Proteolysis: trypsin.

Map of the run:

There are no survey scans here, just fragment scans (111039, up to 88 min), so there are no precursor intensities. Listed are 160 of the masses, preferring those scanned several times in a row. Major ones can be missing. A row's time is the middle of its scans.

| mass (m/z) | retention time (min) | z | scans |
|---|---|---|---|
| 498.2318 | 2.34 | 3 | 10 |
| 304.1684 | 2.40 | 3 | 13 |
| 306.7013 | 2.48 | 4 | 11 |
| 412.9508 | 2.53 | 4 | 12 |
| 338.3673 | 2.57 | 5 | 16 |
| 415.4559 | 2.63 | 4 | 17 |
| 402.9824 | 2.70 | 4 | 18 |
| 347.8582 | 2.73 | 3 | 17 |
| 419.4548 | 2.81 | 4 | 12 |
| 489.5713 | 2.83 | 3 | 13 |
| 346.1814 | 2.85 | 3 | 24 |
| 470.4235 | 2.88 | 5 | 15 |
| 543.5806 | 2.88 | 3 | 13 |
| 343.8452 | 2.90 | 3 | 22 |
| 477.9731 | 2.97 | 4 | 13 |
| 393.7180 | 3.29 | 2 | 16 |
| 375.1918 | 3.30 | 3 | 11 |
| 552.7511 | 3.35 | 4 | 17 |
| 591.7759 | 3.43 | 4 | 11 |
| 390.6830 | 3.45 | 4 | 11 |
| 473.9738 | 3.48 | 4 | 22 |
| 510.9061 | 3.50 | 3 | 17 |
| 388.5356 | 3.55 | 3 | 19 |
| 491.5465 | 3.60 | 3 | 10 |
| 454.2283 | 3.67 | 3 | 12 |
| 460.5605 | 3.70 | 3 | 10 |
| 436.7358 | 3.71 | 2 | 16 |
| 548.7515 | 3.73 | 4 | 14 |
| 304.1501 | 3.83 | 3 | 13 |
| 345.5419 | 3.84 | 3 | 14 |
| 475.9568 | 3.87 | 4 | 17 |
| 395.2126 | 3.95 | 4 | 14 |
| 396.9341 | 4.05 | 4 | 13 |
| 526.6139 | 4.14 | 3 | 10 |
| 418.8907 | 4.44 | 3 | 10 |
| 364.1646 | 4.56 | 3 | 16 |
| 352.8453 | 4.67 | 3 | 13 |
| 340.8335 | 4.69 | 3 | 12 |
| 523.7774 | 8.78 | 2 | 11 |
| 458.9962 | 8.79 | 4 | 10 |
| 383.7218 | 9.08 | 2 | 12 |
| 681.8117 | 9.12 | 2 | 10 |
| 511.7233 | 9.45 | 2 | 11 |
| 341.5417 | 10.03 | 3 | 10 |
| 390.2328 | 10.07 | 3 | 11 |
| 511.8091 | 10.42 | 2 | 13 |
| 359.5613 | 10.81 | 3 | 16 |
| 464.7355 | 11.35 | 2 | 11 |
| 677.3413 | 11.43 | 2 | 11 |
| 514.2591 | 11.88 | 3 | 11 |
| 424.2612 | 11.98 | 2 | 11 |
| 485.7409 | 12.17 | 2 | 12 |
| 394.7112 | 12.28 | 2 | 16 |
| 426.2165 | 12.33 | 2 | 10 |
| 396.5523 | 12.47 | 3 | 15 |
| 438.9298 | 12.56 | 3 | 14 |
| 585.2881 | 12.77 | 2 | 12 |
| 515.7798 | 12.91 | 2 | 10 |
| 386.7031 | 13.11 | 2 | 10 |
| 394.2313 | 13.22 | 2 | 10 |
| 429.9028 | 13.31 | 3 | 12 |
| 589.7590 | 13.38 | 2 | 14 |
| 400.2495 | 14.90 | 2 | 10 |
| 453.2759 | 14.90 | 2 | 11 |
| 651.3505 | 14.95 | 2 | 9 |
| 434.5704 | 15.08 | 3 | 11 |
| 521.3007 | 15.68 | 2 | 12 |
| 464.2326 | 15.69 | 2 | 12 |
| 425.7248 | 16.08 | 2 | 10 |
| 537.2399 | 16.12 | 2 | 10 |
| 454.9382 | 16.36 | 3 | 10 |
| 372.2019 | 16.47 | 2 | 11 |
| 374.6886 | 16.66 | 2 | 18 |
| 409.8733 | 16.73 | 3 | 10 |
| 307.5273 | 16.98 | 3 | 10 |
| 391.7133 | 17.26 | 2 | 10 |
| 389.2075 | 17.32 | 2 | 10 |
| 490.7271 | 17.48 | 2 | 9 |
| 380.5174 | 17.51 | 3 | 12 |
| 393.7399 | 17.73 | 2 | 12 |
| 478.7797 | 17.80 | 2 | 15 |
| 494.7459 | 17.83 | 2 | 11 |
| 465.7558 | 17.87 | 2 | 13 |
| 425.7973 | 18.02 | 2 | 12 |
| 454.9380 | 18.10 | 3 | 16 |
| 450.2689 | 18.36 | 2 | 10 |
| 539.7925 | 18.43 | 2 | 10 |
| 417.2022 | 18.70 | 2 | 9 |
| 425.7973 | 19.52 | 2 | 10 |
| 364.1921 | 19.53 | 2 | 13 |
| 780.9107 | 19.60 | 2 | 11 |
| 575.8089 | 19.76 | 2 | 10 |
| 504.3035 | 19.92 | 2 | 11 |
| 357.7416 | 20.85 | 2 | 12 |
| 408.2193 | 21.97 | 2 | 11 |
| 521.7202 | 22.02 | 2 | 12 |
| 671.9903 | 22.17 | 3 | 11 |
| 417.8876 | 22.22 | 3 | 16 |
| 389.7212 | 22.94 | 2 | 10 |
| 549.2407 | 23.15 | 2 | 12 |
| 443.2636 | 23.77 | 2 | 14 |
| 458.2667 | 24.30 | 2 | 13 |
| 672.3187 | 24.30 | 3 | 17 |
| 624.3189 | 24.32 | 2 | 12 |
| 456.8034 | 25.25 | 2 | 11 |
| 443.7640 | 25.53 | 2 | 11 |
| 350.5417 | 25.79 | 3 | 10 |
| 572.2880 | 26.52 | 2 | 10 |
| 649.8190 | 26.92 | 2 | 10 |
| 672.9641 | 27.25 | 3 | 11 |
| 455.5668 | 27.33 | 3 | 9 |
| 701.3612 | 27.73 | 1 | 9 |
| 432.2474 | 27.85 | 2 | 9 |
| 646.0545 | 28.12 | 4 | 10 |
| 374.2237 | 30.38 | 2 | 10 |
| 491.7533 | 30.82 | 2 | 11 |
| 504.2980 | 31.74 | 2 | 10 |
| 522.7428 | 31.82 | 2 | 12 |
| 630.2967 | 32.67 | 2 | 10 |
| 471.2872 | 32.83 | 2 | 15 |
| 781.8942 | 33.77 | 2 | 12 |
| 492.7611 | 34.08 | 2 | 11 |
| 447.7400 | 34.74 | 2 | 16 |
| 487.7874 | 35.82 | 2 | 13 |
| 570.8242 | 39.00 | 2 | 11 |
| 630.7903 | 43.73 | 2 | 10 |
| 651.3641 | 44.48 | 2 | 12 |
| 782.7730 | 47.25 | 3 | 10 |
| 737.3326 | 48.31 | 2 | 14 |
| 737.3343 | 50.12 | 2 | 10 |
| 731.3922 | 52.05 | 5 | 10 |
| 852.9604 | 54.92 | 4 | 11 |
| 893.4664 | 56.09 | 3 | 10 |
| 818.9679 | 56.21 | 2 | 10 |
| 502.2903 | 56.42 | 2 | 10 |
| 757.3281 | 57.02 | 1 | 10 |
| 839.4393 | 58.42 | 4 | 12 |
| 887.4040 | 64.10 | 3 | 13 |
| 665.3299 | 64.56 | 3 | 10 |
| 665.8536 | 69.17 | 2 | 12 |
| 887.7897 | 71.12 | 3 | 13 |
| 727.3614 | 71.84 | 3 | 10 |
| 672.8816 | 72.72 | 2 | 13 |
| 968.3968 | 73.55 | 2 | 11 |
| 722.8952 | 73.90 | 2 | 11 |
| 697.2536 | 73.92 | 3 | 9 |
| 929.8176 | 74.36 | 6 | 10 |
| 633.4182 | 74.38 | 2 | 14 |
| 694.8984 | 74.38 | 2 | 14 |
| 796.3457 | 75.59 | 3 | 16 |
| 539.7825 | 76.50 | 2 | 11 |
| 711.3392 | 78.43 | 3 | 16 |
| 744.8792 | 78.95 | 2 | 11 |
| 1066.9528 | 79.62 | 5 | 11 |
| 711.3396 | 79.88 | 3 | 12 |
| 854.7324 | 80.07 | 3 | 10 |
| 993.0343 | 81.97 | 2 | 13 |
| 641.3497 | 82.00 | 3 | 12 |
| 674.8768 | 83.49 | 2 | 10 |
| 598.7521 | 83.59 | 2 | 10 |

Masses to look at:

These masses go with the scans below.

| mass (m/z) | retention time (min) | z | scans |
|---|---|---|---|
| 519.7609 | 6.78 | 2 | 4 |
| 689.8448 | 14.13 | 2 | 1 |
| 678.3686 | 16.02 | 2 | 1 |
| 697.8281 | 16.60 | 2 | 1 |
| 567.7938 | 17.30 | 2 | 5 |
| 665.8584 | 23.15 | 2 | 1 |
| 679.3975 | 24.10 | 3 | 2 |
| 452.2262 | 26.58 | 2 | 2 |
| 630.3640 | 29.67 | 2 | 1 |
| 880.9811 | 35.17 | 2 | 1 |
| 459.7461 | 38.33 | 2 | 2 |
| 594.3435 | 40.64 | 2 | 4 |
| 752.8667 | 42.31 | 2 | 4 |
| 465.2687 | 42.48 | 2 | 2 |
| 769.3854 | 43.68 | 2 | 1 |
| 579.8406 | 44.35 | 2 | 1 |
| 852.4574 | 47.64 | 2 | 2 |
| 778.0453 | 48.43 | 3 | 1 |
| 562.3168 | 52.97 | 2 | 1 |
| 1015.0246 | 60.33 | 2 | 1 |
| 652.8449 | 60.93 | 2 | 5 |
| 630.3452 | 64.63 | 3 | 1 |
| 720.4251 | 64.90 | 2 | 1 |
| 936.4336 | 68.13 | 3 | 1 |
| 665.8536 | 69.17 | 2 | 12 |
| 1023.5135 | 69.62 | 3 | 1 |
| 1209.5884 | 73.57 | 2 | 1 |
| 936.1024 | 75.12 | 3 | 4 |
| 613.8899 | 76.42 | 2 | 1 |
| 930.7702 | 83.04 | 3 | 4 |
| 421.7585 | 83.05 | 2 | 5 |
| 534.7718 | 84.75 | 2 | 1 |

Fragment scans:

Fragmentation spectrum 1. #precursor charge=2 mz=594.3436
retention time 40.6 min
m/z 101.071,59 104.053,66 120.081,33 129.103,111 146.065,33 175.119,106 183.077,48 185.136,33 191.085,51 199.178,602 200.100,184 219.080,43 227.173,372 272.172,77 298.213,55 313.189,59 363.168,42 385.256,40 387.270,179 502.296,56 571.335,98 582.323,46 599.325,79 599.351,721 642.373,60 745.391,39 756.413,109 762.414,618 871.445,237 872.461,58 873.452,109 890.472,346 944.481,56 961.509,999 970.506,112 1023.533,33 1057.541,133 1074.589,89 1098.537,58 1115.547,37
Rank 1: LLAQYPDVLR (0.99)
Assigned peaks:
m/z 101.071,59[Imm-Q] 104.053,66[none] 120.081,33[none] 129.103,111[none] 146.065,33[none] 175.119,106[y1] 183.077,48[none] 185.136,33[none] 191.085,51[none] 199.178,602[a2] 200.100,184[none] 219.080,43[none] 227.173,372[b2] 272.172,77[none] 298.213,55[b3] 313.189,59[int LAQ] 363.168,42[int AQY] 385.256,40[none] 387.270,179[y3] 502.296,56[y4] 571.335,98[none] 582.323,46[y5-NH3] 599.325,79[none] 599.351,721[y5] 642.373,60[none] 745.391,39[y6-NH3] 756.413,109[none] 762.414,618[y6] 871.445,237[none] 872.461,58[y7-H2O] 873.452,109[y7-NH3] 890.472,346[y7] 944.481,56[y8-NH3] 961.509,999[y8] 970.506,112[none] 1023.533,33[none] 1057.541,133[none] 1074.589,89[y9] 1098.537,58[none] 1115.547,37[none]

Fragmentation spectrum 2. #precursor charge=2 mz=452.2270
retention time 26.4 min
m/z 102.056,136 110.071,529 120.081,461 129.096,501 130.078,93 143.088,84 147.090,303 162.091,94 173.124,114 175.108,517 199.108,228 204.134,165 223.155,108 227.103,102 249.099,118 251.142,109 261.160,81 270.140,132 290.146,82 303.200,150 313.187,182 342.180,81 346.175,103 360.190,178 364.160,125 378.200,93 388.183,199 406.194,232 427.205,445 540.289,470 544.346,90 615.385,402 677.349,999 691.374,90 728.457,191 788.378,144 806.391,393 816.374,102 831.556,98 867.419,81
Rank 1: PEHIHDR (0.99)
Assigned peaks:
m/z 102.056,136[Imm-E] 110.071,529[Imm-H] 120.081,461[none] 129.096,501[none] 130.078,93[none] 143.088,84[none] 147.090,303[none] 162.091,94[none] 173.124,114[none] 175.108,517[none] 199.108,228[a2] 204.134,165[none] 223.155,108[none] 227.103,102[b2] 249.099,118[none] 251.142,109[none] 261.160,81[none] 270.140,132[none] 290.146,82[y2] 303.200,150[none] 313.187,182[none] 342.180,81[none] 346.175,103[none] 360.190,178[none] 364.160,125[b3] 378.200,93[none] 388.183,199[none] 406.194,232[none] 427.205,445[y3] 540.289,470[y4] 544.346,90[none] 615.385,402[none] 677.349,999[y5] 691.374,90[none] 728.457,191[none] 788.378,144[y6-H2O] 806.391,393[y6] 816.374,102[none] 831.556,98[none] 867.419,81[none]

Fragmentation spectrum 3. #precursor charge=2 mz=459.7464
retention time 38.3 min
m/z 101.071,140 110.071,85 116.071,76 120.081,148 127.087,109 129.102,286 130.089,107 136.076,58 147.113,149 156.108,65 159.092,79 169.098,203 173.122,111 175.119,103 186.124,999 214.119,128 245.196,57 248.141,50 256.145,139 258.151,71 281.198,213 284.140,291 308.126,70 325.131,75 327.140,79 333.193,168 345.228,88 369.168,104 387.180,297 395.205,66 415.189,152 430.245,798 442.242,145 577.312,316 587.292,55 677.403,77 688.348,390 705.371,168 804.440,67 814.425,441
Rank 1: NVQFPWK (0.99)
Assigned peaks:
m/z 101.071,140[Imm-Q] 110.071,85[none] 116.071,76[none] 120.081,148[Imm-F] 127.087,109[none] 129.102,286[y1-H2O] 130.089,107[none] 136.076,58[none] 147.113,149[y1] 156.108,65[none] 159.092,79[Imm-W] 169.098,203[none] 173.122,111[none] 175.119,103[none] 186.124,999[a2] 214.119,128[b2] 245.196,57[none] 248.141,50[none] 256.145,139[int PW-CO] 258.151,71[none] 281.198,213[none] 284.140,291[int PW] 308.126,70[none] 325.131,75[none] 327.140,79[none] 333.193,168[y2] 345.228,88[none] 369.168,104[none] 387.180,297[none] 395.205,66[none] 415.189,152[none] 430.245,798[y3] 442.242,145[none] 577.312,316[y4] 587.292,55[none] 677.403,77[none] 688.348,390[y5-NH3] 705.371,168[y5] 804.440,67[y6] 814.425,441[none]

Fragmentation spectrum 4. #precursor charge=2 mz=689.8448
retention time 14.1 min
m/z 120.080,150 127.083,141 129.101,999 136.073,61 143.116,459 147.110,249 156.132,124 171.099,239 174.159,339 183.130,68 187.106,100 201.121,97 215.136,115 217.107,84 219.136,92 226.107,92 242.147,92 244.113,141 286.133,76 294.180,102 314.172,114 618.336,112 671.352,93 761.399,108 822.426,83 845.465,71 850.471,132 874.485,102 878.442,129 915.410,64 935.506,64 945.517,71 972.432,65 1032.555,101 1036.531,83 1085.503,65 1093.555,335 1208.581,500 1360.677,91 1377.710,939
Rank 1: GIDGGEGKEELFK (0.99)
Assigned peaks:
m/z 120.080,150[Imm-F] 127.083,141[none] 129.101,999[y1-H2O] 136.073,61[none] 143.116,459[a2] 147.110,249[y1] 156.132,124[none] 171.099,239[none] 174.159,339[none] 183.130,68[none] 187.106,100[none] 201.121,97[none] 215.136,115[none] 217.107,84[none] 219.136,92[none] 226.107,92[none] 242.147,92[none] 244.113,141[none] 286.133,76[none] 294.180,102[y2] 314.172,114[none] 618.336,112[none] 671.352,93[none] 761.399,108[none] 822.426,83[none] 845.465,71[none] 850.471,132[y7] 874.485,102[none] 878.442,129[none] 915.410,64[none] 935.506,64[none] 945.517,71[none] 972.432,65[b10] 1032.555,101[none] 1036.531,83[y9] 1085.503,65[b11] 1093.555,335[y10] 1208.581,500[y11] 1360.677,91[none] 1377.710,939[none]

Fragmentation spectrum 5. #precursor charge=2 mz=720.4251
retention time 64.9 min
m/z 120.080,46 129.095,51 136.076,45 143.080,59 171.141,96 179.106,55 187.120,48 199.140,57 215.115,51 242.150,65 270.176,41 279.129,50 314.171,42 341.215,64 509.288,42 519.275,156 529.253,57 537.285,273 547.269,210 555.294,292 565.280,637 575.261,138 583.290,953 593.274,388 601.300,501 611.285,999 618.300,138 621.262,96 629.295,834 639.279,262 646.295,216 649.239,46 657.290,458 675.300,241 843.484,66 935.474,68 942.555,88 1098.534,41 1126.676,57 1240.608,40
Rank 1: unassigned

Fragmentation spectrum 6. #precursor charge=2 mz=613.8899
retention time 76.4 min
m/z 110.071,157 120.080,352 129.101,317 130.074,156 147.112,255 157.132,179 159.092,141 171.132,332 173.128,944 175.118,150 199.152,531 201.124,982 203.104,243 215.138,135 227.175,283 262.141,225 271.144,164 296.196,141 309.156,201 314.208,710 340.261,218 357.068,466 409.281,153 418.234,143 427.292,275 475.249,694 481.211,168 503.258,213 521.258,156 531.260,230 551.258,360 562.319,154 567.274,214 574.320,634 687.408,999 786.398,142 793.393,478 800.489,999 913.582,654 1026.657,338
Rank 1: SLLLLLVGGVDK (0.99)
Assigned peaks:
m/z 110.071,157[none] 120.080,352[none] 129.101,317[y1-H2O] 130.074,156[none] 147.112,255[y1] 157.132,179[none] 159.092,141[none] 171.132,332[none] 173.128,944[a2] 175.118,150[none] 199.152,531[none] 201.124,982[b2] 203.104,243[none] 215.138,135[none] 227.175,283[int LL] 262.141,225[y2] 271.144,164[none] 296.196,141[b3-H2O] 309.156,201[none] 314.208,710[b3] 340.261,218[int LLL] 357.068,466[none] 409.281,153[b4-H2O] 418.234,143[y4] 427.292,275[b4] 475.249,694[y5] 481.211,168[none] 503.258,213[none] 521.258,156[none] 531.260,230[none] 551.258,360[none] 562.319,154[none] 567.274,214[none] 574.320,634[y6] 687.408,999[y7] 786.398,142[none] 793.393,478[none] 800.489,999[y8] 913.582,654[y9] 1026.657,338[y10]

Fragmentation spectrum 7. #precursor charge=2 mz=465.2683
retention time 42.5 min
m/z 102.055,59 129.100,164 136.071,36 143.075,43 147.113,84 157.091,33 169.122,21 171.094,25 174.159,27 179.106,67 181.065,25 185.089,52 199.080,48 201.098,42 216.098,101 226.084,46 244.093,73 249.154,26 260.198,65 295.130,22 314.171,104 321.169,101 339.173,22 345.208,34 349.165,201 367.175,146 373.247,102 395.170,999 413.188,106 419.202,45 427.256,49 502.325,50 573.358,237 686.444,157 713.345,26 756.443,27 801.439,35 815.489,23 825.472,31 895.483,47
Rank 1: NELAELLK (0.99)
Assigned peaks:
m/z 102.055,59[Imm-E] 129.100,164[none] 136.071,36[none] 143.075,43[none] 147.113,84[y1] 157.091,33[none] 169.122,21[none] 171.094,25[none] 174.159,27[none] 179.106,67[none] 181.065,25[none] 185.089,52[none] 199.080,48[none] 201.098,42[none] 216.098,101[a2] 226.084,46[b2-H2O] 244.093,73[b2] 249.154,26[none] 260.198,65[y2] 295.130,22[none] 314.171,104[int ELA] 321.169,101[none] 339.173,22[none] 345.208,34[none] 349.165,201[none] 367.175,146[none] 373.247,102[none] 395.170,999[none] 413.188,106[none] 419.202,45[none] 427.256,49[int LAEL] 502.325,50[y4] 573.358,237[y5] 686.444,157[y6] 713.345,26[none] 756.443,27[none] 801.439,35[none] 815.489,23[y7] 825.472,31[none] 895.483,47[none]

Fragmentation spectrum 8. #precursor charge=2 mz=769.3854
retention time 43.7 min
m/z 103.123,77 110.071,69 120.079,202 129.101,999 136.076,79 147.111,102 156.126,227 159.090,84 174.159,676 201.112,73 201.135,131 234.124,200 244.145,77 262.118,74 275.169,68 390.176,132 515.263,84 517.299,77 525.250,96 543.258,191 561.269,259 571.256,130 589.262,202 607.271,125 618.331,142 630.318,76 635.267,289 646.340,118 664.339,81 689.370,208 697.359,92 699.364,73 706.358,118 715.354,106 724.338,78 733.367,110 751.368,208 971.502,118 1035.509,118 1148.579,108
Rank 1: NFQLEM(ox)LELEQK (0.99)
Assigned peaks:
m/z 103.123,77[none] 110.071,69[none] 120.079,202[Imm-F] 129.101,999[y1-H2O] 136.076,79[none] 147.111,102[y1] 156.126,227[none] 159.090,84[none] 174.159,676[none] 201.112,73[none] 201.135,131[none] 234.124,200[a2] 244.145,77[none] 262.118,74[b2] 275.169,68[y2] 390.176,132[b3] 515.263,84[none] 517.299,77[y4] 525.250,96[none] 543.258,191[none] 561.269,259[none] 571.256,130[none] 589.262,202[none] 607.271,125[none] 618.331,142[none] 630.318,76[y10-NH3++] 635.267,289[none] 646.340,118[y5] 664.339,81[none] 689.370,208[none] 697.359,92[none] 699.364,73[none] 706.358,118[none] 715.354,106[none] 724.338,78[none] 733.367,110[none] 751.368,208[none] 971.502,118[y8-CH4SO] 1035.509,118[y8] 1148.579,108[y9]

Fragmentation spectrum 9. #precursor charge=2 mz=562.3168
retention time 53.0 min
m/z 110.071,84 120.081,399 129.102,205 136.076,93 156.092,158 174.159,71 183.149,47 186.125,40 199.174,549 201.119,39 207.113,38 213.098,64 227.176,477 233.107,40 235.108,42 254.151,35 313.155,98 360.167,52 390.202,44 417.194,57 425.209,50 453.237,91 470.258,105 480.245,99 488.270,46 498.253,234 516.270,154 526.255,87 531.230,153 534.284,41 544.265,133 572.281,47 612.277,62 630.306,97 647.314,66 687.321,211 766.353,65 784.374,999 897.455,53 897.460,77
Rank 1: LILPGVGNFGH (0.75); else IILPGVGNFGH (0.25)
I/L variants: identical fragment masses.
Assigned peaks (top candidate):
m/z 110.071,84[Imm-H] 120.081,399[Imm-F] 129.102,205[none] 136.076,93[none] 156.092,158[none] 174.159,71[none] 183.149,47[none] 186.125,40[none] 199.174,549[none] 201.119,39[none] 207.113,38[none] 213.098,64[y2] 227.176,477[b2] 233.107,40[none] 235.108,42[none] 254.151,35[int PGV] 313.155,98[none] 360.167,52[y3] 390.202,44[none] 417.194,57[none] 425.209,50[none] 453.237,91[none] 470.258,105[none] 480.245,99[none] 488.270,46[none] 498.253,234[none] 516.270,154[none] 526.255,87[none] 531.230,153[y5] 534.284,41[none] 544.265,133[none] 572.281,47[int PGVGNF] 612.277,62[none] 630.306,97[y6] 647.314,66[none] 687.321,211[y7] 766.353,65[none] 784.374,999[y8] 897.455,53[none] 897.460,77[y9]

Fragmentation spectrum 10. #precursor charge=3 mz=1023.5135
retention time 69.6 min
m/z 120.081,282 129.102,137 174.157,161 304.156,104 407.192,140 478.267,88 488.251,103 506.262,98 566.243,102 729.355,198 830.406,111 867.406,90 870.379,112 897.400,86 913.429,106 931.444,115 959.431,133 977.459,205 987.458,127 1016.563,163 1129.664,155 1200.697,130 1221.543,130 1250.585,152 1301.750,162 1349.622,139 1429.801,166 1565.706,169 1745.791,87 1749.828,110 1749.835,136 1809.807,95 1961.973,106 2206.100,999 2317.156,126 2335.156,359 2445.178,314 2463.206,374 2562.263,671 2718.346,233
Rank 1: TTFGVVQEPFLVALSEKDEFTPENVDR isolated at M+1 (0.99)
Assigned peaks:
m/z 120.081,282[Imm-F] 129.102,137[none] 174.157,161[none] 304.156,104[none] 407.192,140[b4] 478.267,88[a5] 488.251,103[b5-H2O] 506.262,98[b5] 566.243,102[none] 729.355,198[y6] 830.406,111[y7] 867.406,90[none] 870.379,112[none] 897.400,86[none] 913.429,106[none] 931.444,115[none] 959.431,133[none] 977.459,205[y8] 987.458,127[none] 1016.563,163[none] 1129.664,155[none] 1200.697,130[none] 1221.543,130[y10] 1250.585,152[none] 1301.750,162[none] 1349.622,139[y11] 1429.801,166[none] 1565.706,169[y13] 1745.791,87[none] 1749.828,110[y15] 1749.835,136[none] 1809.807,95[none] 1961.973,106[y17] 2206.100,999[y19] 2317.156,126[y20-H2O] 2335.156,359[y20] 2445.178,314[y21-H2O] 2463.206,374[y21] 2562.263,671[y22] 2718.346,233[y24]

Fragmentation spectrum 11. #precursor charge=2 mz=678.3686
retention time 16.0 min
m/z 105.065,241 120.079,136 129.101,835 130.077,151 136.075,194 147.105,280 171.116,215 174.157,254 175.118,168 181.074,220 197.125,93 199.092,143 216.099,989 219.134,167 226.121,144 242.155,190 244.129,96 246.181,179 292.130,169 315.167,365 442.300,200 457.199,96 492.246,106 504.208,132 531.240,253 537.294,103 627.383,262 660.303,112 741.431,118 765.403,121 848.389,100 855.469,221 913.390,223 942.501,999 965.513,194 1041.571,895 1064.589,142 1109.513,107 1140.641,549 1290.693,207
Rank 1: SQVVSNNPELIR (0.99)
Assigned peaks:
m/z 105.065,241[none] 120.079,136[none] 129.101,835[none] 130.077,151[none] 136.075,194[none] 147.105,280[none] 171.116,215[none] 174.157,254[none] 175.118,168[y1] 181.074,220[none] 197.125,93[none] 199.092,143[none] 216.099,989[b2] 219.134,167[none] 226.121,144[none] 242.155,190[none] 244.129,96[none] 246.181,179[none] 292.130,169[none] 315.167,365[b3] 442.300,200[none] 457.199,96[none] 492.246,106[none] 504.208,132[none] 531.240,253[none] 537.294,103[none] 627.383,262[y5] 660.303,112[none] 741.431,118[y6] 765.403,121[none] 848.389,100[none] 855.469,221[y7] 913.390,223[none] 942.501,999[y8] 965.513,194[none] 1041.571,895[y9] 1064.589,142[none] 1109.513,107[none] 1140.641,549[y10] 1290.693,207[none]

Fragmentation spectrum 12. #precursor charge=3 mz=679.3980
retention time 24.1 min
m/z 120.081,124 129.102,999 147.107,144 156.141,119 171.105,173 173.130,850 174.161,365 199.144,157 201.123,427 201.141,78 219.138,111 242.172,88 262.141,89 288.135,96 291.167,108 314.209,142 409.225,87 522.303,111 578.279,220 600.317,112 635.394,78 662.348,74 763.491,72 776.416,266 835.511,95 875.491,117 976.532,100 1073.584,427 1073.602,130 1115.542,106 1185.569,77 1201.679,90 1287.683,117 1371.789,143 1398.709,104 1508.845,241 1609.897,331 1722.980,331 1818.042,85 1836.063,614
Rank 1: TVIITHGLKPTVVVSAEGSK (0.99)
Assigned peaks:
m/z 120.081,124[none] 129.102,999[y1-H2O] 147.107,144[none] 156.141,119[none] 171.105,173[none] 173.130,850[a2] 174.161,365[none] 199.144,157[int VV] 201.123,427[b2] 201.141,78[none] 219.138,111[none] 242.172,88[none] 262.141,89[none] 288.135,96[none] 291.167,108[y3] 314.209,142[b3] 409.225,87[none] 522.303,111[none] 578.279,220[y6] 600.317,112[none] 635.394,78[none] 662.348,74[none] 763.491,72[none] 776.416,266[y8] 835.511,95[b8] 875.491,117[y9] 976.532,100[y10] 1073.584,427[y11] 1073.602,130[none] 1115.542,106[none] 1185.569,77[none] 1201.679,90[y12] 1287.683,117[none] 1371.789,143[y14] 1398.709,104[none] 1508.845,241[y15] 1609.897,331[y16] 1722.980,331[y17] 1818.042,85[y18-H2O] 1836.063,614[y18]

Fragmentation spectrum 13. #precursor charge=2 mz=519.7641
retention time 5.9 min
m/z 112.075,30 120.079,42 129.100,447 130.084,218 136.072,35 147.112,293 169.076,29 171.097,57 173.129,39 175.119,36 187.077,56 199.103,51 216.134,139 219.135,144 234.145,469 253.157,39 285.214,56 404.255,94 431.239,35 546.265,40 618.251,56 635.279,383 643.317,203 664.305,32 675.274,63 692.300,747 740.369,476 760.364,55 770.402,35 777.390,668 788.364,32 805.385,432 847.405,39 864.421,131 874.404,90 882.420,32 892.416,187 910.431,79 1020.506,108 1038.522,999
Rank 1: RFSEN(deam)GISK (0.95)
Assigned peaks:
m/z 112.075,30[none] 120.079,42[Imm-F] 129.100,447[none] 130.084,218[none] 136.072,35[none] 147.112,293[y1] 169.076,29[none] 171.097,57[none] 173.129,39[none] 175.119,36[none] 187.077,56[none] 199.103,51[none] 216.134,139[y2-H2O] 219.135,144[none] 234.145,469[y2] 253.157,39[none] 285.214,56[none] 404.255,94[y4] 431.239,35[none] 546.265,40[none] 618.251,56[b5-NH3] 635.279,383[b5] 643.317,203[none] 664.305,32[a6] 675.274,63[b6-NH3] 692.300,747[b6] 740.369,476[none] 760.364,55[none] 770.402,35[none] 777.390,668[a7] 788.364,32[b7-NH3] 805.385,432[b7] 847.405,39[none] 864.421,131[a8] 874.404,90[b8-H2O] 882.420,32[y8] 892.416,187[b8] 910.431,79[none] 1020.506,108[none] 1038.522,999[precursor]

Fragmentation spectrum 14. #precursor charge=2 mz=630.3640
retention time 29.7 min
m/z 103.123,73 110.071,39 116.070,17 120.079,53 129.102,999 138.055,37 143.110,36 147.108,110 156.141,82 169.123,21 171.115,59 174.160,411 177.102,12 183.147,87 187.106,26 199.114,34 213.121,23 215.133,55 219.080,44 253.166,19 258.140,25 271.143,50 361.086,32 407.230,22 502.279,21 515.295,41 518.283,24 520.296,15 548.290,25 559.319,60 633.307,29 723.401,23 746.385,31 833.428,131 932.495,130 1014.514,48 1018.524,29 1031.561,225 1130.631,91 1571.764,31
Rank 1: KVVVSLDELEK isolated at M+1 (0.90)
Assigned peaks:
m/z 103.123,73[none] 110.071,39[none] 116.070,17[none] 120.079,53[none] 129.102,999[y1-H2O] 138.055,37[none] 143.110,36[none] 147.108,110[none] 156.141,82[none] 169.123,21[none] 171.115,59[none] 174.160,411[none] 177.102,12[none] 183.147,87[none] 187.106,26[none] 199.114,34[none] 213.121,23[none] 215.133,55[none] 219.080,44[none] 253.166,19[none] 258.140,25[none] 271.143,50[none] 361.086,32[none] 407.230,22[none] 502.279,21[none] 515.295,41[none] 518.283,24[y4] 520.296,15[none] 548.290,25[none] 559.319,60[none] 633.307,29[y5] 723.401,23[none] 746.385,31[y6] 833.428,131[y7] 932.495,130[y8] 1014.514,48[none] 1018.524,29[none] 1031.561,225[y9] 1130.631,91[y10] 1571.764,31[none]

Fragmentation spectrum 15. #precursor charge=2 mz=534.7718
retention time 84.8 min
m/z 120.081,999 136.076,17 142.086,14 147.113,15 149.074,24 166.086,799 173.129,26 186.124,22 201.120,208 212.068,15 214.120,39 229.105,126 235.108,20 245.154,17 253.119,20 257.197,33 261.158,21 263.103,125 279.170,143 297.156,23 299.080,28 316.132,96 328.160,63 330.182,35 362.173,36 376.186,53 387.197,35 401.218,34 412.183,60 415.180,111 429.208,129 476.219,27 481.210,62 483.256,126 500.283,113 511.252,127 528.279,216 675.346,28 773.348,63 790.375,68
Rank 1: LSNNVFDLF (0.99)
Assigned peaks:
m/z 120.081,999[Imm-F] 136.076,17[none] 142.086,14[none] 147.113,15[none] 149.074,24[none] 166.086,799[y1] 173.129,26[a2] 186.124,22[int NV-CO] 201.120,208[b2] 212.068,15[none] 214.120,39[int NV] 229.105,126[none] 235.108,20[int FD-CO] 245.154,17[none] 253.119,20[none] 257.197,33[none] 261.158,21[y2-H2O] 263.103,125[int FD] 279.170,143[y2] 297.156,23[b3-H2O] 299.080,28[none] 316.132,96[none] 328.160,63[int NNV] 330.182,35[none] 362.173,36[int VFD] 376.186,53[y3-H2O] 387.197,35[none] 401.218,34[none] 412.183,60[b4-NH3] 415.180,111[none] 429.208,129[b4] 476.219,27[none] 481.210,62[none] 483.256,126[none] 500.283,113[a5] 511.252,127[b5-NH3] 528.279,216[b5] 675.346,28[b6] 773.348,63[b7-NH3] 790.375,68[b7]

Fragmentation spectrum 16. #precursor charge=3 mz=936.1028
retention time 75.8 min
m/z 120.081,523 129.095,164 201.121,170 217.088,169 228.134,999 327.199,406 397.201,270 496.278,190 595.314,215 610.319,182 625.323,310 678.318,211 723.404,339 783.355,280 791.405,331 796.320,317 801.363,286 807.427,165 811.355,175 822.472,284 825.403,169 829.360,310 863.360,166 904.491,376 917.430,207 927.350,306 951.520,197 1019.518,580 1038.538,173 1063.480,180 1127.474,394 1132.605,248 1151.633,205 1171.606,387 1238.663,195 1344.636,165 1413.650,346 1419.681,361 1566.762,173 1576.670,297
Rank 1: RTEYQLLDIDDGFLSLMNM(ox)DGDTK (0.85); else another sequence or form (0.15)
Assigned peaks:
m/z 120.081,523[Imm-F] 129.095,164[none] 201.121,170[none] 217.088,169[none] 228.134,999[none] 327.199,406[none] 397.201,270[none] 496.278,190[none] 595.314,215[none] 610.319,182[none] 625.323,310[none] 678.318,211[b5] 723.404,339[none] 783.355,280[none] 791.405,331[b6] 796.320,317[y7] 801.363,286[none] 807.427,165[none] 811.355,175[none] 822.472,284[none] 825.403,169[none] 829.360,310[none] 863.360,166[y8-CH4SO] 904.491,376[b7] 917.430,207[none] 927.350,306[y8] 951.520,197[none] 1019.518,580[b8] 1038.538,173[none] 1063.480,180[y10-CH4SO] 1127.474,394[y10] 1132.605,248[b9] 1151.633,205[none] 1171.606,387[none] 1238.663,195[none] 1344.636,165[b11-H2O] 1413.650,346[none] 1419.681,361[b12] 1566.762,173[b13] 1576.670,297[none]

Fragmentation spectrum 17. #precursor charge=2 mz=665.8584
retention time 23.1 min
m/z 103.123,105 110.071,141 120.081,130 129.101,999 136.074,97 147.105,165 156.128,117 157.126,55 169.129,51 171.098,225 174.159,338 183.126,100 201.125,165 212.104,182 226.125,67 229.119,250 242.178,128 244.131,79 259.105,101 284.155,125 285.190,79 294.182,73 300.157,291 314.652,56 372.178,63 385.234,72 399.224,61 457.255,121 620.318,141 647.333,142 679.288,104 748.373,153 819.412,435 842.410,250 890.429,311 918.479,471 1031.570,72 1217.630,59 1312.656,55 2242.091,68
Rank 1: IDAIVAQYPQGR (0.99)
Assigned peaks:
m/z 103.123,105[none] 110.071,141[none] 120.081,130[none] 129.101,999[none] 136.074,97[Imm-Y] 147.105,165[none] 156.128,117[none] 157.126,55[none] 169.129,51[none] 171.098,225[none] 174.159,338[none] 183.126,100[none] 201.125,165[a2] 212.104,182[none] 226.125,67[none] 229.119,250[b2] 242.178,128[none] 244.131,79[none] 259.105,101[none] 284.155,125[none] 285.190,79[none] 294.182,73[none] 300.157,291[b3] 314.652,56[none] 372.178,63[none] 385.234,72[none] 399.224,61[int DAIV] 457.255,121[y4] 620.318,141[y5] 647.333,142[none] 679.288,104[none] 748.373,153[y6] 819.412,435[y7] 842.410,250[none] 890.429,311[none] 918.479,471[y8] 1031.570,72[y9] 1217.630,59[y11] 1312.656,55[none] 2242.091,68[none]

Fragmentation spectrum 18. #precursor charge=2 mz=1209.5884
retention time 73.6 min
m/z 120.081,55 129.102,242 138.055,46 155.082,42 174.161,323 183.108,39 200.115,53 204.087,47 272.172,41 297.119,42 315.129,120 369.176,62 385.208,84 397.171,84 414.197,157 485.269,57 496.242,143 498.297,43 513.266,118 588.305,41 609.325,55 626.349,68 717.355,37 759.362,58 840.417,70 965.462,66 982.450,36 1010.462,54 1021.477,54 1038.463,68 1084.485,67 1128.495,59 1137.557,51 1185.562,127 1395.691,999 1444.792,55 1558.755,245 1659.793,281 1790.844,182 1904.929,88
Rank 1: QADVVLMTYPLGYFTETSQPR isolated at M+2 (0.90)
Assigned peaks:
m/z 120.081,55[Imm-F] 129.102,242[none] 138.055,46[none] 155.082,42[none] 174.161,323[none] 183.108,39[none] 200.115,53[none] 204.087,47[none] 272.172,41[y2] 297.119,42[b3-H2O] 315.129,120[b3] 369.176,62[none] 385.208,84[int ADVV] 397.171,84[b4-NH3] 414.197,157[b4] 485.269,57[a5] 496.242,143[b5-NH3] 498.297,43[none] 513.266,118[b5] 588.305,41[y5] 609.325,55[b6-NH3] 626.349,68[b6] 717.355,37[y6] 759.362,58[none] 840.417,70[b8-H2O] 965.462,66[y8] 982.450,36[none] 1010.462,54[none] 1021.477,54[none] 1038.463,68[none] 1084.485,67[none] 1128.495,59[none] 1137.557,51[none] 1185.562,127[y10] 1395.691,999[y12] 1444.792,55[none] 1558.755,245[y13] 1659.793,281[y14] 1790.844,182[y15] 1904.929,88[none]

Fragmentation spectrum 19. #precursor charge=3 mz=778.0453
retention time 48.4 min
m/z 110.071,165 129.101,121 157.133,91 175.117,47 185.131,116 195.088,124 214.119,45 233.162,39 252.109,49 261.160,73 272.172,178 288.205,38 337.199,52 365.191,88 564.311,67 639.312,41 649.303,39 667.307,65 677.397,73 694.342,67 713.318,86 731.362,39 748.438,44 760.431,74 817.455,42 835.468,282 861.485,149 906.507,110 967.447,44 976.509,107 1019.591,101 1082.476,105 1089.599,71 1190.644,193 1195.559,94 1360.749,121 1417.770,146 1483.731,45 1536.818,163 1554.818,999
Rank 1: ILQFQQNPQAMGQEMLSDPR isolated at M+1 (0.20); else HNGTDRFVNQQFQEEKLNK (0.15); else another sequence or form (0.65)
More than one peptide fits the precursor and some of the fragments.
Assigned peaks (top candidate):
m/z 110.071,165[none] 129.101,121[none] 157.133,91[none] 175.117,47[y1] 185.131,116[none] 195.088,124[none] 214.119,45[none] 233.162,39[none] 252.109,49[none] 261.160,73[none] 272.172,178[y2] 288.205,38[none] 337.199,52[none] 365.191,88[none] 564.311,67[none] 639.312,41[none] 649.303,39[none] 667.307,65[none] 677.397,73[none] 694.342,67[none] 713.318,86[none] 731.362,39[none] 748.438,44[none] 760.431,74[none] 817.455,42[none] 835.468,282[none] 861.485,149[none] 906.507,110[none] 967.447,44[none] 976.509,107[none] 1019.591,101[none] 1082.476,105[none] 1089.599,71[none] 1190.644,193[none] 1195.559,94[none] 1360.749,121[none] 1417.770,146[none] 1483.731,45[none] 1536.818,163[none] 1554.818,999[none]

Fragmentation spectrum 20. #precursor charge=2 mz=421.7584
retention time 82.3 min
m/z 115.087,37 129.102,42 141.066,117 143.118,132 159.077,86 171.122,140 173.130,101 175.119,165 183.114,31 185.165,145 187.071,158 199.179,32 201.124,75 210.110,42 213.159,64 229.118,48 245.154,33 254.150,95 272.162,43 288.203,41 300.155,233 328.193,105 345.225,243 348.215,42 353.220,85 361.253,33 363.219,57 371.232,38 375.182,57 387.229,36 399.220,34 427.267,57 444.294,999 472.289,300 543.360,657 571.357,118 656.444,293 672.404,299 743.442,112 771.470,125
Rank 1: ADIVVGLR (0.35); else ADVIVGLR (0.35); else another sequence or form (0.30)
These differ by one swap of neighbours.
Assigned peaks (top candidate):
m/z 115.087,37[none] 129.102,42[none] 141.066,117[none] 143.118,132[none] 159.077,86[a2] 171.122,140[none] 173.130,101[none] 175.119,165[y1] 183.114,31[none] 185.165,145[int IV-CO] 187.071,158[b2] 199.179,32[none] 201.124,75[int DI-CO] 210.110,42[none] 213.159,64[int IV] 229.118,48[int DI] 245.154,33[none] 254.150,95[none] 272.162,43[a3] 288.203,41[y2] 300.155,233[b3] 328.193,105[y3-NH3] 345.225,243[y3] 348.215,42[none] 353.220,85[none] 361.253,33[none] 363.219,57[none] 371.232,38[none] 375.182,57[none] 387.229,36[none] 399.220,34[b4] 427.267,57[y4-NH3] 444.294,999[y4] 472.289,300[none] 543.360,657[y5] 571.357,118[none] 656.444,293[y6] 672.404,299[none] 743.442,112[none] 771.470,125[y7]
Probable second peptide in the scan: VATVSLPR (2+, m/z 421.76): 472.289 (y4), 571.357 (y5), 672.404 (y6), 743.442 (y7)

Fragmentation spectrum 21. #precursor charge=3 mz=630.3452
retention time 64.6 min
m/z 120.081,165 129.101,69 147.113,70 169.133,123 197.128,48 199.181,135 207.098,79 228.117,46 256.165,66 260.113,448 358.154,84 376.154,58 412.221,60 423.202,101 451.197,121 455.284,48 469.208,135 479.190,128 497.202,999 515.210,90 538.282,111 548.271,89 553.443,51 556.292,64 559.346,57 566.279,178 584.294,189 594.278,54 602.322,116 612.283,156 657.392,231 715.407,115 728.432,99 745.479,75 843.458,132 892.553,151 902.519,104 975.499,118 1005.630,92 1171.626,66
Rank 1: LIEVM(ox)LPTMDAPSNLVK isolated at M+2 (0.90)
Assigned peaks:
m/z 120.081,165[none] 129.101,69[y1-H2O] 147.113,70[y1] 169.133,123[none] 197.128,48[none] 199.181,135[a2] 207.098,79[none] 228.117,46[none] 256.165,66[none] 260.113,448[none] 358.154,84[none] 376.154,58[none] 412.221,60[none] 423.202,101[none] 451.197,121[none] 455.284,48[b4] 469.208,135[none] 479.190,128[none] 497.202,999[none] 515.210,90[none] 538.282,111[y10++] 548.271,89[none] 553.443,51[none] 556.292,64[none] 559.346,57[none] 566.279,178[none] 584.294,189[none] 594.278,54[none] 602.322,116[b5] 612.283,156[none] 657.392,231[y6] 715.407,115[b6] 728.432,99[y7] 745.479,75[none] 843.458,132[y8] 892.553,151[none] 902.519,104[none] 975.499,118[none] 1005.630,92[none] 1171.626,66[none]

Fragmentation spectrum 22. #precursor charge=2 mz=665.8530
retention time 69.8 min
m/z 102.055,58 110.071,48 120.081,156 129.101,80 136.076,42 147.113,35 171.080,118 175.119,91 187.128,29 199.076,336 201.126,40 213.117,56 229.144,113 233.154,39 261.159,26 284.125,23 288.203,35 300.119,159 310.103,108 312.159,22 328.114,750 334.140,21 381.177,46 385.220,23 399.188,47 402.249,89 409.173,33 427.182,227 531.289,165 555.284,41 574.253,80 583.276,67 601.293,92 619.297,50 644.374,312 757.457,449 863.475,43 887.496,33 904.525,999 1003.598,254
Rank 1: (+26)-DGEVFLLENLR (0.85); else another sequence or form (0.15)
Assigned peaks:
m/z 102.055,58[Imm-E] 110.071,48[none] 120.081,156[Imm-F] 129.101,80[none] 136.076,42[none] 147.113,35[none] 171.080,118[none] 175.119,91[y1] 187.128,29[none] 199.076,336[none] 201.126,40[none] 213.117,56[none] 229.144,113[none] 233.154,39[none] 261.159,26[int FL] 284.125,23[none] 288.203,35[y2] 300.119,159[a3] 310.103,108[b3-H2O] 312.159,22[none] 328.114,750[b3] 334.140,21[none] 381.177,46[none] 385.220,23[y3-NH3] 399.188,47[a4] 402.249,89[y3] 409.173,33[b4-H2O] 427.182,227[b4] 531.289,165[y4] 555.284,41[none] 574.253,80[b5] 583.276,67[none] 601.293,92[none] 619.297,50[none] 644.374,312[y5] 757.457,449[y6] 863.475,43[none] 887.496,33[y7-NH3] 904.525,999[y7] 1003.598,254[y8]

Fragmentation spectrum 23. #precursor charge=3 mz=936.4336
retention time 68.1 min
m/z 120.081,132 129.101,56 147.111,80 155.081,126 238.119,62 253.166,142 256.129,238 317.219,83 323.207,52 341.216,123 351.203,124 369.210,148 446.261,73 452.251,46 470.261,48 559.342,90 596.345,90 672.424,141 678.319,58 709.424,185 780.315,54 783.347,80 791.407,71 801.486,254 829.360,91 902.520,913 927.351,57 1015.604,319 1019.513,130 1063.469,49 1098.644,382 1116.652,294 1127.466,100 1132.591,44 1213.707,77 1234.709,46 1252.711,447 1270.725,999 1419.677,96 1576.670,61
Rank 1: RTEYQLLDIDDGFLSLM(ox)NMDGDTK isolated at M+1 (0.85); else RTEYQLLDIDDGFLSLMNM(ox)DGDTK isolated at M+1 (0.05)
Localization is not certain.
Assigned peaks (top candidate):
m/z 120.081,132[Imm-F] 129.101,56[y1-H2O] 147.111,80[y1] 155.081,126[none] 238.119,62[none] 253.166,142[none] 256.129,238[none] 317.219,83[none] 323.207,52[none] 341.216,123[none] 351.203,124[none] 369.210,148[none] 446.261,73[none] 452.251,46[none] 470.261,48[none] 559.342,90[none] 596.345,90[none] 672.424,141[none] 678.319,58[b5] 709.424,185[none] 780.315,54[y7] 783.347,80[none] 791.407,71[b6] 801.486,254[none] 829.360,91[none] 902.520,913[none] 927.351,57[y8] 1015.604,319[none] 1019.513,130[b8] 1063.469,49[y10-CH4SO] 1098.644,382[none] 1116.652,294[none] 1127.466,100[y10] 1132.591,44[b9] 1213.707,77[none] 1234.709,46[none] 1252.711,447[none] 1270.725,999[none] 1419.677,96[b12] 1576.670,61[none]

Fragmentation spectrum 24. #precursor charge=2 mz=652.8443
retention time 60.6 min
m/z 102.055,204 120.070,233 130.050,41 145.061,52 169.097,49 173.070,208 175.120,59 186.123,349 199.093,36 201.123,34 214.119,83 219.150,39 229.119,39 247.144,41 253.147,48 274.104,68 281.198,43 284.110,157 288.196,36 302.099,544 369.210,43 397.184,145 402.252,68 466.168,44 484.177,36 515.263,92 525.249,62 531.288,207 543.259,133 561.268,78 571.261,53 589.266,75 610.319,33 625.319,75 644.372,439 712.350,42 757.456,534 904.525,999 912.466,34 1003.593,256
Compared with scan 22, this peptide measures about 26.02 Da lighter. Recurring here: scan 22's y1, y4, y5, y6, y7 and y8. Moved by the same mass: that scan's b3 to 302.099.
Rank 1: DGEVFLLENLR (0.99)
Assigned peaks:
m/z 102.055,204[Imm-E] 120.070,233[none] 130.050,41[none] 145.061,52[a2] 169.097,49[none] 173.070,208[none] 175.120,59[y1] 186.123,349[none] 199.093,36[none] 201.123,34[int EV-CO] 214.119,83[none] 219.150,39[int VF-CO] 229.119,39[int EV] 247.144,41[int VF] 253.147,48[none] 274.104,68[a3] 281.198,43[none] 284.110,157[none] 288.196,36[none] 302.099,544[b3] 369.210,43[none] 397.184,145[none] 402.252,68[none] 466.168,44[none] 484.177,36[none] 515.263,92[none] 525.249,62[none] 531.288,207[y4] 543.259,133[none] 561.268,78[none] 571.261,53[none] 589.266,75[none] 610.319,33[none] 625.319,75[none] 644.372,439[y5] 712.350,42[none] 757.456,534[y6] 904.525,999[y7] 912.466,34[none] 1003.593,256[y8]

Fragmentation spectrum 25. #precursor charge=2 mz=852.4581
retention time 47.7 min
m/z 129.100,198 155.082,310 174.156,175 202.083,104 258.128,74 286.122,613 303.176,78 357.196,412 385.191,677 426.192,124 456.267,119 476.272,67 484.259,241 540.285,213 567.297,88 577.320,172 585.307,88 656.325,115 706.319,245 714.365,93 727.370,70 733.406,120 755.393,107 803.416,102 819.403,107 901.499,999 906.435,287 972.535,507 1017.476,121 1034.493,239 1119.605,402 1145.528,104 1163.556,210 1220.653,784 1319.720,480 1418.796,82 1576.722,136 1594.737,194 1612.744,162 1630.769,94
Rank 1: no peptide assigned

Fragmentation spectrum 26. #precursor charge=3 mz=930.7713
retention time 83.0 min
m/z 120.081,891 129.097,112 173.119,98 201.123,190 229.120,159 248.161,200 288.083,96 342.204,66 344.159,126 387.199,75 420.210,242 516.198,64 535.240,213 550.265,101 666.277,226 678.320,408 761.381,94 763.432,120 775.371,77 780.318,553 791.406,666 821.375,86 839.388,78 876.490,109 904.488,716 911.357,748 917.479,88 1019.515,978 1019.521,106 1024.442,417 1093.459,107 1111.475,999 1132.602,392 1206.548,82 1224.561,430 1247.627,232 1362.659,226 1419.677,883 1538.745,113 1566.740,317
Against scan 16, the neutral mass is about 15.99 Da lighter. The peaks in common include scan 16's b5, b6, b7, b8, b9, b12 and b13. Shifted by that mass: scan 16's y7 to 780.318, y8 to 911.357, y10 to 1111.475.
Rank 1: RTEYQLLDIDDGFLSLMNMDGDTK (0.99)
Assigned peaks:
m/z 120.081,891[Imm-F] 129.097,112[none] 173.119,98[none] 201.123,190[int LS] 229.120,159[int LD] 248.161,200[y2] 288.083,96[int DDG] 342.204,66[int LLD] 344.159,126[none] 387.199,75[b3] 420.210,242[y4] 516.198,64[none] 535.240,213[y5] 550.265,101[b4] 666.277,226[y6] 678.320,408[b5] 761.381,94[none] 763.432,120[none] 775.371,77[b13-NH3++] 780.318,553[y7] 791.406,666[b6] 821.375,86[none] 839.388,78[none] 876.490,109[a7] 904.488,716[b7] 911.357,748[y8] 917.479,88[none] 1019.515,978[b8] 1019.521,106[none] 1024.442,417[y9] 1093.459,107[y10-H2O] 1111.475,999[y10] 1132.602,392[b9] 1206.548,82[y11-H2O] 1224.561,430[y11] 1247.627,232[b10] 1362.659,226[b11] 1419.677,883[b12] 1538.745,113[a13] 1566.740,317[b13]

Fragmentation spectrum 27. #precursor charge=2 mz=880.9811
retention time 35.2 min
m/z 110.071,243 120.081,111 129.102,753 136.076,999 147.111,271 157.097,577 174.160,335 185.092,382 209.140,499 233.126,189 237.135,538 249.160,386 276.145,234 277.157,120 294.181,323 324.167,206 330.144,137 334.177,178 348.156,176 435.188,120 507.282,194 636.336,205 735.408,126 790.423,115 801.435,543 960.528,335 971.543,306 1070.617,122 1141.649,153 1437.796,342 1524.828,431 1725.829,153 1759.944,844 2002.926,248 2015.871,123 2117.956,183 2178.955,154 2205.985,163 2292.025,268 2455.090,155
Rank 1: HVSPAGAAVGLPLTDVEK (0.90)
Assigned peaks:
m/z 110.071,243[Imm-H] 120.081,111[none] 129.102,753[y1-H2O] 136.076,999[none] 147.111,271[y1] 157.097,577[none] 174.160,335[none] 185.092,382[none] 209.140,499[a2] 233.126,189[none] 237.135,538[b2] 249.160,386[none] 276.145,234[none] 277.157,120[none] 294.181,323[none] 324.167,206[b3] 330.144,137[none] 334.177,178[none] 348.156,176[none] 435.188,120[none] 507.282,194[none] 636.336,205[none] 735.408,126[none] 790.423,115[b9] 801.435,543[y7] 960.528,335[b11] 971.543,306[y9] 1070.617,122[y10] 1141.649,153[y11] 1437.796,342[y15] 1524.828,431[y16] 1725.829,153[none] 1759.944,844[none] 2002.926,248[none] 2015.871,123[none] 2117.956,183[none] 2178.955,154[none] 2205.985,163[none] 2292.025,268[none] 2455.090,155[none]

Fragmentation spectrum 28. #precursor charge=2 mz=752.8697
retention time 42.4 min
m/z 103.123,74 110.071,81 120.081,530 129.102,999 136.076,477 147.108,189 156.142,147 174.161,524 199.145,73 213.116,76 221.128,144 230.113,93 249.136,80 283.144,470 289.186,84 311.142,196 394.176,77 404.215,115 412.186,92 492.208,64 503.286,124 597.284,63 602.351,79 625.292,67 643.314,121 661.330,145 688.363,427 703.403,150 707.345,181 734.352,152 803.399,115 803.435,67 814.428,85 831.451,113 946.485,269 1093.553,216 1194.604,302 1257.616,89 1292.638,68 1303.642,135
Rank 1: FYTFDQTVVDAAK (0.99)
Assigned peaks:
m/z 103.123,74[none] 110.071,81[none] 120.081,530[Imm-F] 129.102,999[y1-H2O] 136.076,477[Imm-Y] 147.108,189[none] 156.142,147[none] 174.161,524[none] 199.145,73[int VV] 213.116,76[none] 221.128,144[none] 230.113,93[int QT] 249.136,80[none] 283.144,470[a2] 289.186,84[y3] 311.142,196[b2] 394.176,77[b3-H2O] 404.215,115[y4] 412.186,92[b3] 492.208,64[int TFDQ] 503.286,124[y5] 597.284,63[none] 602.351,79[y6] 625.292,67[none] 643.314,121[none] 661.330,145[none] 688.363,427[none] 703.403,150[y7] 707.345,181[none] 734.352,152[none] 803.399,115[none] 803.435,67[none] 814.428,85[y8-NH3] 831.451,113[y8] 946.485,269[y9] 1093.553,216[y10] 1194.604,302[y11] 1257.616,89[none] 1292.638,68[none] 1303.642,135[none]

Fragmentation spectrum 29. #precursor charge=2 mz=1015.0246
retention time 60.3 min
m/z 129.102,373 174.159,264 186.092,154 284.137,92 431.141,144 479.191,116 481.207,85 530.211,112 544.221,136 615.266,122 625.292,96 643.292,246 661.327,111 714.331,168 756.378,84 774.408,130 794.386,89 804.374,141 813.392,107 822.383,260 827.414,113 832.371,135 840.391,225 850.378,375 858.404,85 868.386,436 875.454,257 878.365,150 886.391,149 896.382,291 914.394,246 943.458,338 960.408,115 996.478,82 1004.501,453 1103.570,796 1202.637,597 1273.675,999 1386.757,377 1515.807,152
Rank 1: IVDDAEIAVVETLQQTER (0.99)
Assigned peaks:
m/z 129.102,373[none] 174.159,264[none] 186.092,154[none] 284.137,92[none] 431.141,144[int DDAE] 479.191,116[none] 481.207,85[none] 530.211,112[none] 544.221,136[none] 615.266,122[none] 625.292,96[none] 643.292,246[b6] 661.327,111[y5] 714.331,168[none] 756.378,84[b7] 774.408,130[y6] 794.386,89[none] 804.374,141[none] 813.392,107[none] 822.383,260[none] 827.414,113[b8] 832.371,135[none] 840.391,225[none] 850.378,375[none] 858.404,85[none] 868.386,436[none] 875.454,257[y7] 878.365,150[none] 886.391,149[none] 896.382,291[none] 914.394,246[none] 943.458,338[none] 960.408,115[none] 996.478,82[none] 1004.501,453[y8] 1103.570,796[y9] 1202.637,597[y10] 1273.675,999[y11] 1386.757,377[y12] 1515.807,152[y13]

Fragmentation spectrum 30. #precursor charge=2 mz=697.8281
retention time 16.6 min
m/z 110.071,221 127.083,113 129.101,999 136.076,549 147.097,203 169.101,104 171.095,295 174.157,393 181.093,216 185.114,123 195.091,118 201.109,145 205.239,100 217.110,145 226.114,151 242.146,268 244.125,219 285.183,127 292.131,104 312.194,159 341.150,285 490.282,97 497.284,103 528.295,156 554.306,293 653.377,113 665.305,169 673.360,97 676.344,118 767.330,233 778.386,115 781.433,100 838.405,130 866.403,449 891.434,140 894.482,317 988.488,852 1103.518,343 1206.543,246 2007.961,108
Rank 1: YQDPSQADAIMR (0.80); else another sequence or form (0.20)
Assigned peaks:
m/z 110.071,221[none] 127.083,113[none] 129.101,999[none] 136.076,549[Imm-Y] 147.097,203[none] 169.101,104[none] 171.095,295[none] 174.157,393[none] 181.093,216[none] 185.114,123[none] 195.091,118[none] 201.109,145[none] 205.239,100[none] 217.110,145[none] 226.114,151[none] 242.146,268[none] 244.125,219[none] 285.183,127[none] 292.131,104[b2] 312.194,159[none] 341.150,285[none] 490.282,97[y4] 497.284,103[none] 528.295,156[none] 554.306,293[none] 653.377,113[none] 665.305,169[none] 673.360,97[none] 676.344,118[y6] 767.330,233[none] 778.386,115[none] 781.433,100[none] 838.405,130[none] 866.403,449[none] 891.434,140[y8] 894.482,317[none] 988.488,852[y9] 1103.518,343[y10] 1206.543,246[none] 2007.961,108[none]

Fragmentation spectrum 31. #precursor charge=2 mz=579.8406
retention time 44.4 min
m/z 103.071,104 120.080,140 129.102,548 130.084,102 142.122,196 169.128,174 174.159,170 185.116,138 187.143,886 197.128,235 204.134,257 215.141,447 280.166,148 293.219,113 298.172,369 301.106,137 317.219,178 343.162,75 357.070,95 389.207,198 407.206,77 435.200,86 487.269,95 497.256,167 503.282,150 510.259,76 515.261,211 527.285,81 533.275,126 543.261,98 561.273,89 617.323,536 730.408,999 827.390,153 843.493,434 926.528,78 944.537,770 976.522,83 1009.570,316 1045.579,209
Rank 1: LTTLLNDALGK (0.99)
Assigned peaks:
m/z 103.071,104[none] 120.080,140[none] 129.102,548[y1-H2O] 130.084,102[y1-NH3] 142.122,196[none] 169.128,174[none] 174.159,170[none] 185.116,138[none] 187.143,886[a2] 197.128,235[b2-H2O] 204.134,257[y2] 215.141,447[b2] 280.166,148[none] 293.219,113[none] 298.172,369[b3-H2O] 301.106,137[none] 317.219,178[y3] 343.162,75[int LND] 357.070,95[none] 389.207,198[none] 407.206,77[none] 435.200,86[none] 487.269,95[none] 497.256,167[none] 503.282,150[y5] 510.259,76[none] 515.261,211[none] 527.285,81[none] 533.275,126[none] 543.261,98[none] 561.273,89[none] 617.323,536[y6] 730.408,999[y7] 827.390,153[none] 843.493,434[y8] 926.528,78[y9-H2O] 944.537,770[y9] 976.522,83[none] 1009.570,316[none] 1045.579,209[y10]

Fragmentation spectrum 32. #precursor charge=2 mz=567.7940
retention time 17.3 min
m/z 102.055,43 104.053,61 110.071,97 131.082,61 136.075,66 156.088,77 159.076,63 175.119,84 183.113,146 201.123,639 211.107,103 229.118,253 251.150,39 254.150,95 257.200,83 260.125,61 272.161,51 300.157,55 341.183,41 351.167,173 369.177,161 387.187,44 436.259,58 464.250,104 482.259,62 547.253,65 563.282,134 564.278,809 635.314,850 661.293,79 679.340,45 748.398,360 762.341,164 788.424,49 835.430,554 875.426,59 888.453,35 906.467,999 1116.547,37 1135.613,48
Rank 1: EVASLAPYER (0.99)
Assigned peaks:
m/z 102.055,43[a1] 104.053,61[none] 110.071,97[none] 131.082,61[int AS-CO] 136.075,66[Imm-Y] 156.088,77[none] 159.076,63[int AS] 175.119,84[y1] 183.113,146[none] 201.123,639[a2] 211.107,103[b2-H2O] 229.118,253[b2] 251.150,39[none] 254.150,95[none] 257.200,83[none] 260.125,61[none] 272.161,51[a3] 300.157,55[b3] 341.183,41[none] 351.167,173[none] 369.177,161[b4-H2O] 387.187,44[b4] 436.259,58[none] 464.250,104[none] 482.259,62[b5-H2O] 547.253,65[y4-NH3] 563.282,134[none] 564.278,809[y4] 635.314,850[y5] 661.293,79[none] 679.340,45[none] 748.398,360[y6] 762.341,164[none] 788.424,49[none] 835.430,554[y7] 875.426,59[none] 888.453,35[y8-H2O] 906.467,999[y8] 1116.547,37[none] 1135.613,48[none]

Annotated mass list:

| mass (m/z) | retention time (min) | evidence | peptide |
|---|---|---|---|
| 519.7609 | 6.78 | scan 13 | RFSEN(deam)GISK |
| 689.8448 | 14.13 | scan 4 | GIDGGEGKEELFK |
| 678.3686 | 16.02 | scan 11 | SQVVSNNPELIR |
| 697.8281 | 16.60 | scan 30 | YQDPSQADAIMR (uncertain) |
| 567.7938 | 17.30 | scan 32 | EVASLAPYER |
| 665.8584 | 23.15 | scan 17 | IDAIVAQYPQGR |
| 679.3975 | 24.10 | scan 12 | TVIITHGLKPTVVVSAEGSK |
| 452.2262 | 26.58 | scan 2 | PEHIHDR |
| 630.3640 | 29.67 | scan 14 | KVVVSLDELEK isolated at M+1 |
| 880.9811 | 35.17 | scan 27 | HVSPAGAAVGLPLTDVEK |
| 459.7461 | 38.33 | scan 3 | NVQFPWK |
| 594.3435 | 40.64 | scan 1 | LLAQYPDVLR |
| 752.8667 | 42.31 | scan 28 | FYTFDQTVVDAAK |
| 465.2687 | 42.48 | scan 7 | NELAELLK |
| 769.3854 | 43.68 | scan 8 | NFQLEM(ox)LELEQK |
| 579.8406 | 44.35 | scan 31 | LTTLLNDALGK |
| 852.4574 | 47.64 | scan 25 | no label |
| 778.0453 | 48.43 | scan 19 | ILQFQQNPQAMGQEMLSDPR isolated at M+1 (only a guess) |
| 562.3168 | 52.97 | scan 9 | LILPGVGNFGH (I or L uncertain) |
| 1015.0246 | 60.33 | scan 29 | IVDDAEIAVVETLQQTER |
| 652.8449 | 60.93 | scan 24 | DGEVFLLENLR |
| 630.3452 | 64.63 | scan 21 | LIEVM(ox)LPTMDAPSNLVK isolated at M+2 |
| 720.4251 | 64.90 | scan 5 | no label |
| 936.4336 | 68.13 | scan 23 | RTEYQLLDIDDGFLSLM(ox)NMDGDTK isolated at M+1 (site uncertain) |
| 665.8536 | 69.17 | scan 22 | (+26)-DGEVFLLENLR |
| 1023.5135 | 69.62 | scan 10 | TTFGVVQEPFLVALSEKDEFTPENVDR isolated at M+1 |
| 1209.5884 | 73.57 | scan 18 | QADVVLMTYPLGYFTETSQPR isolated at M+2 |
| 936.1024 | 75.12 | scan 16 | RTEYQLLDIDDGFLSLMNM(ox)DGDTK |
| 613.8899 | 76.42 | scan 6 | SLLLLLVGGVDK |
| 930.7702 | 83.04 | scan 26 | RTEYQLLDIDDGFLSLMNMDGDTK |
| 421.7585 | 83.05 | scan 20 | ADIVVGLR (only a guess) |
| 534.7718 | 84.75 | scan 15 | LSNNVFDLF |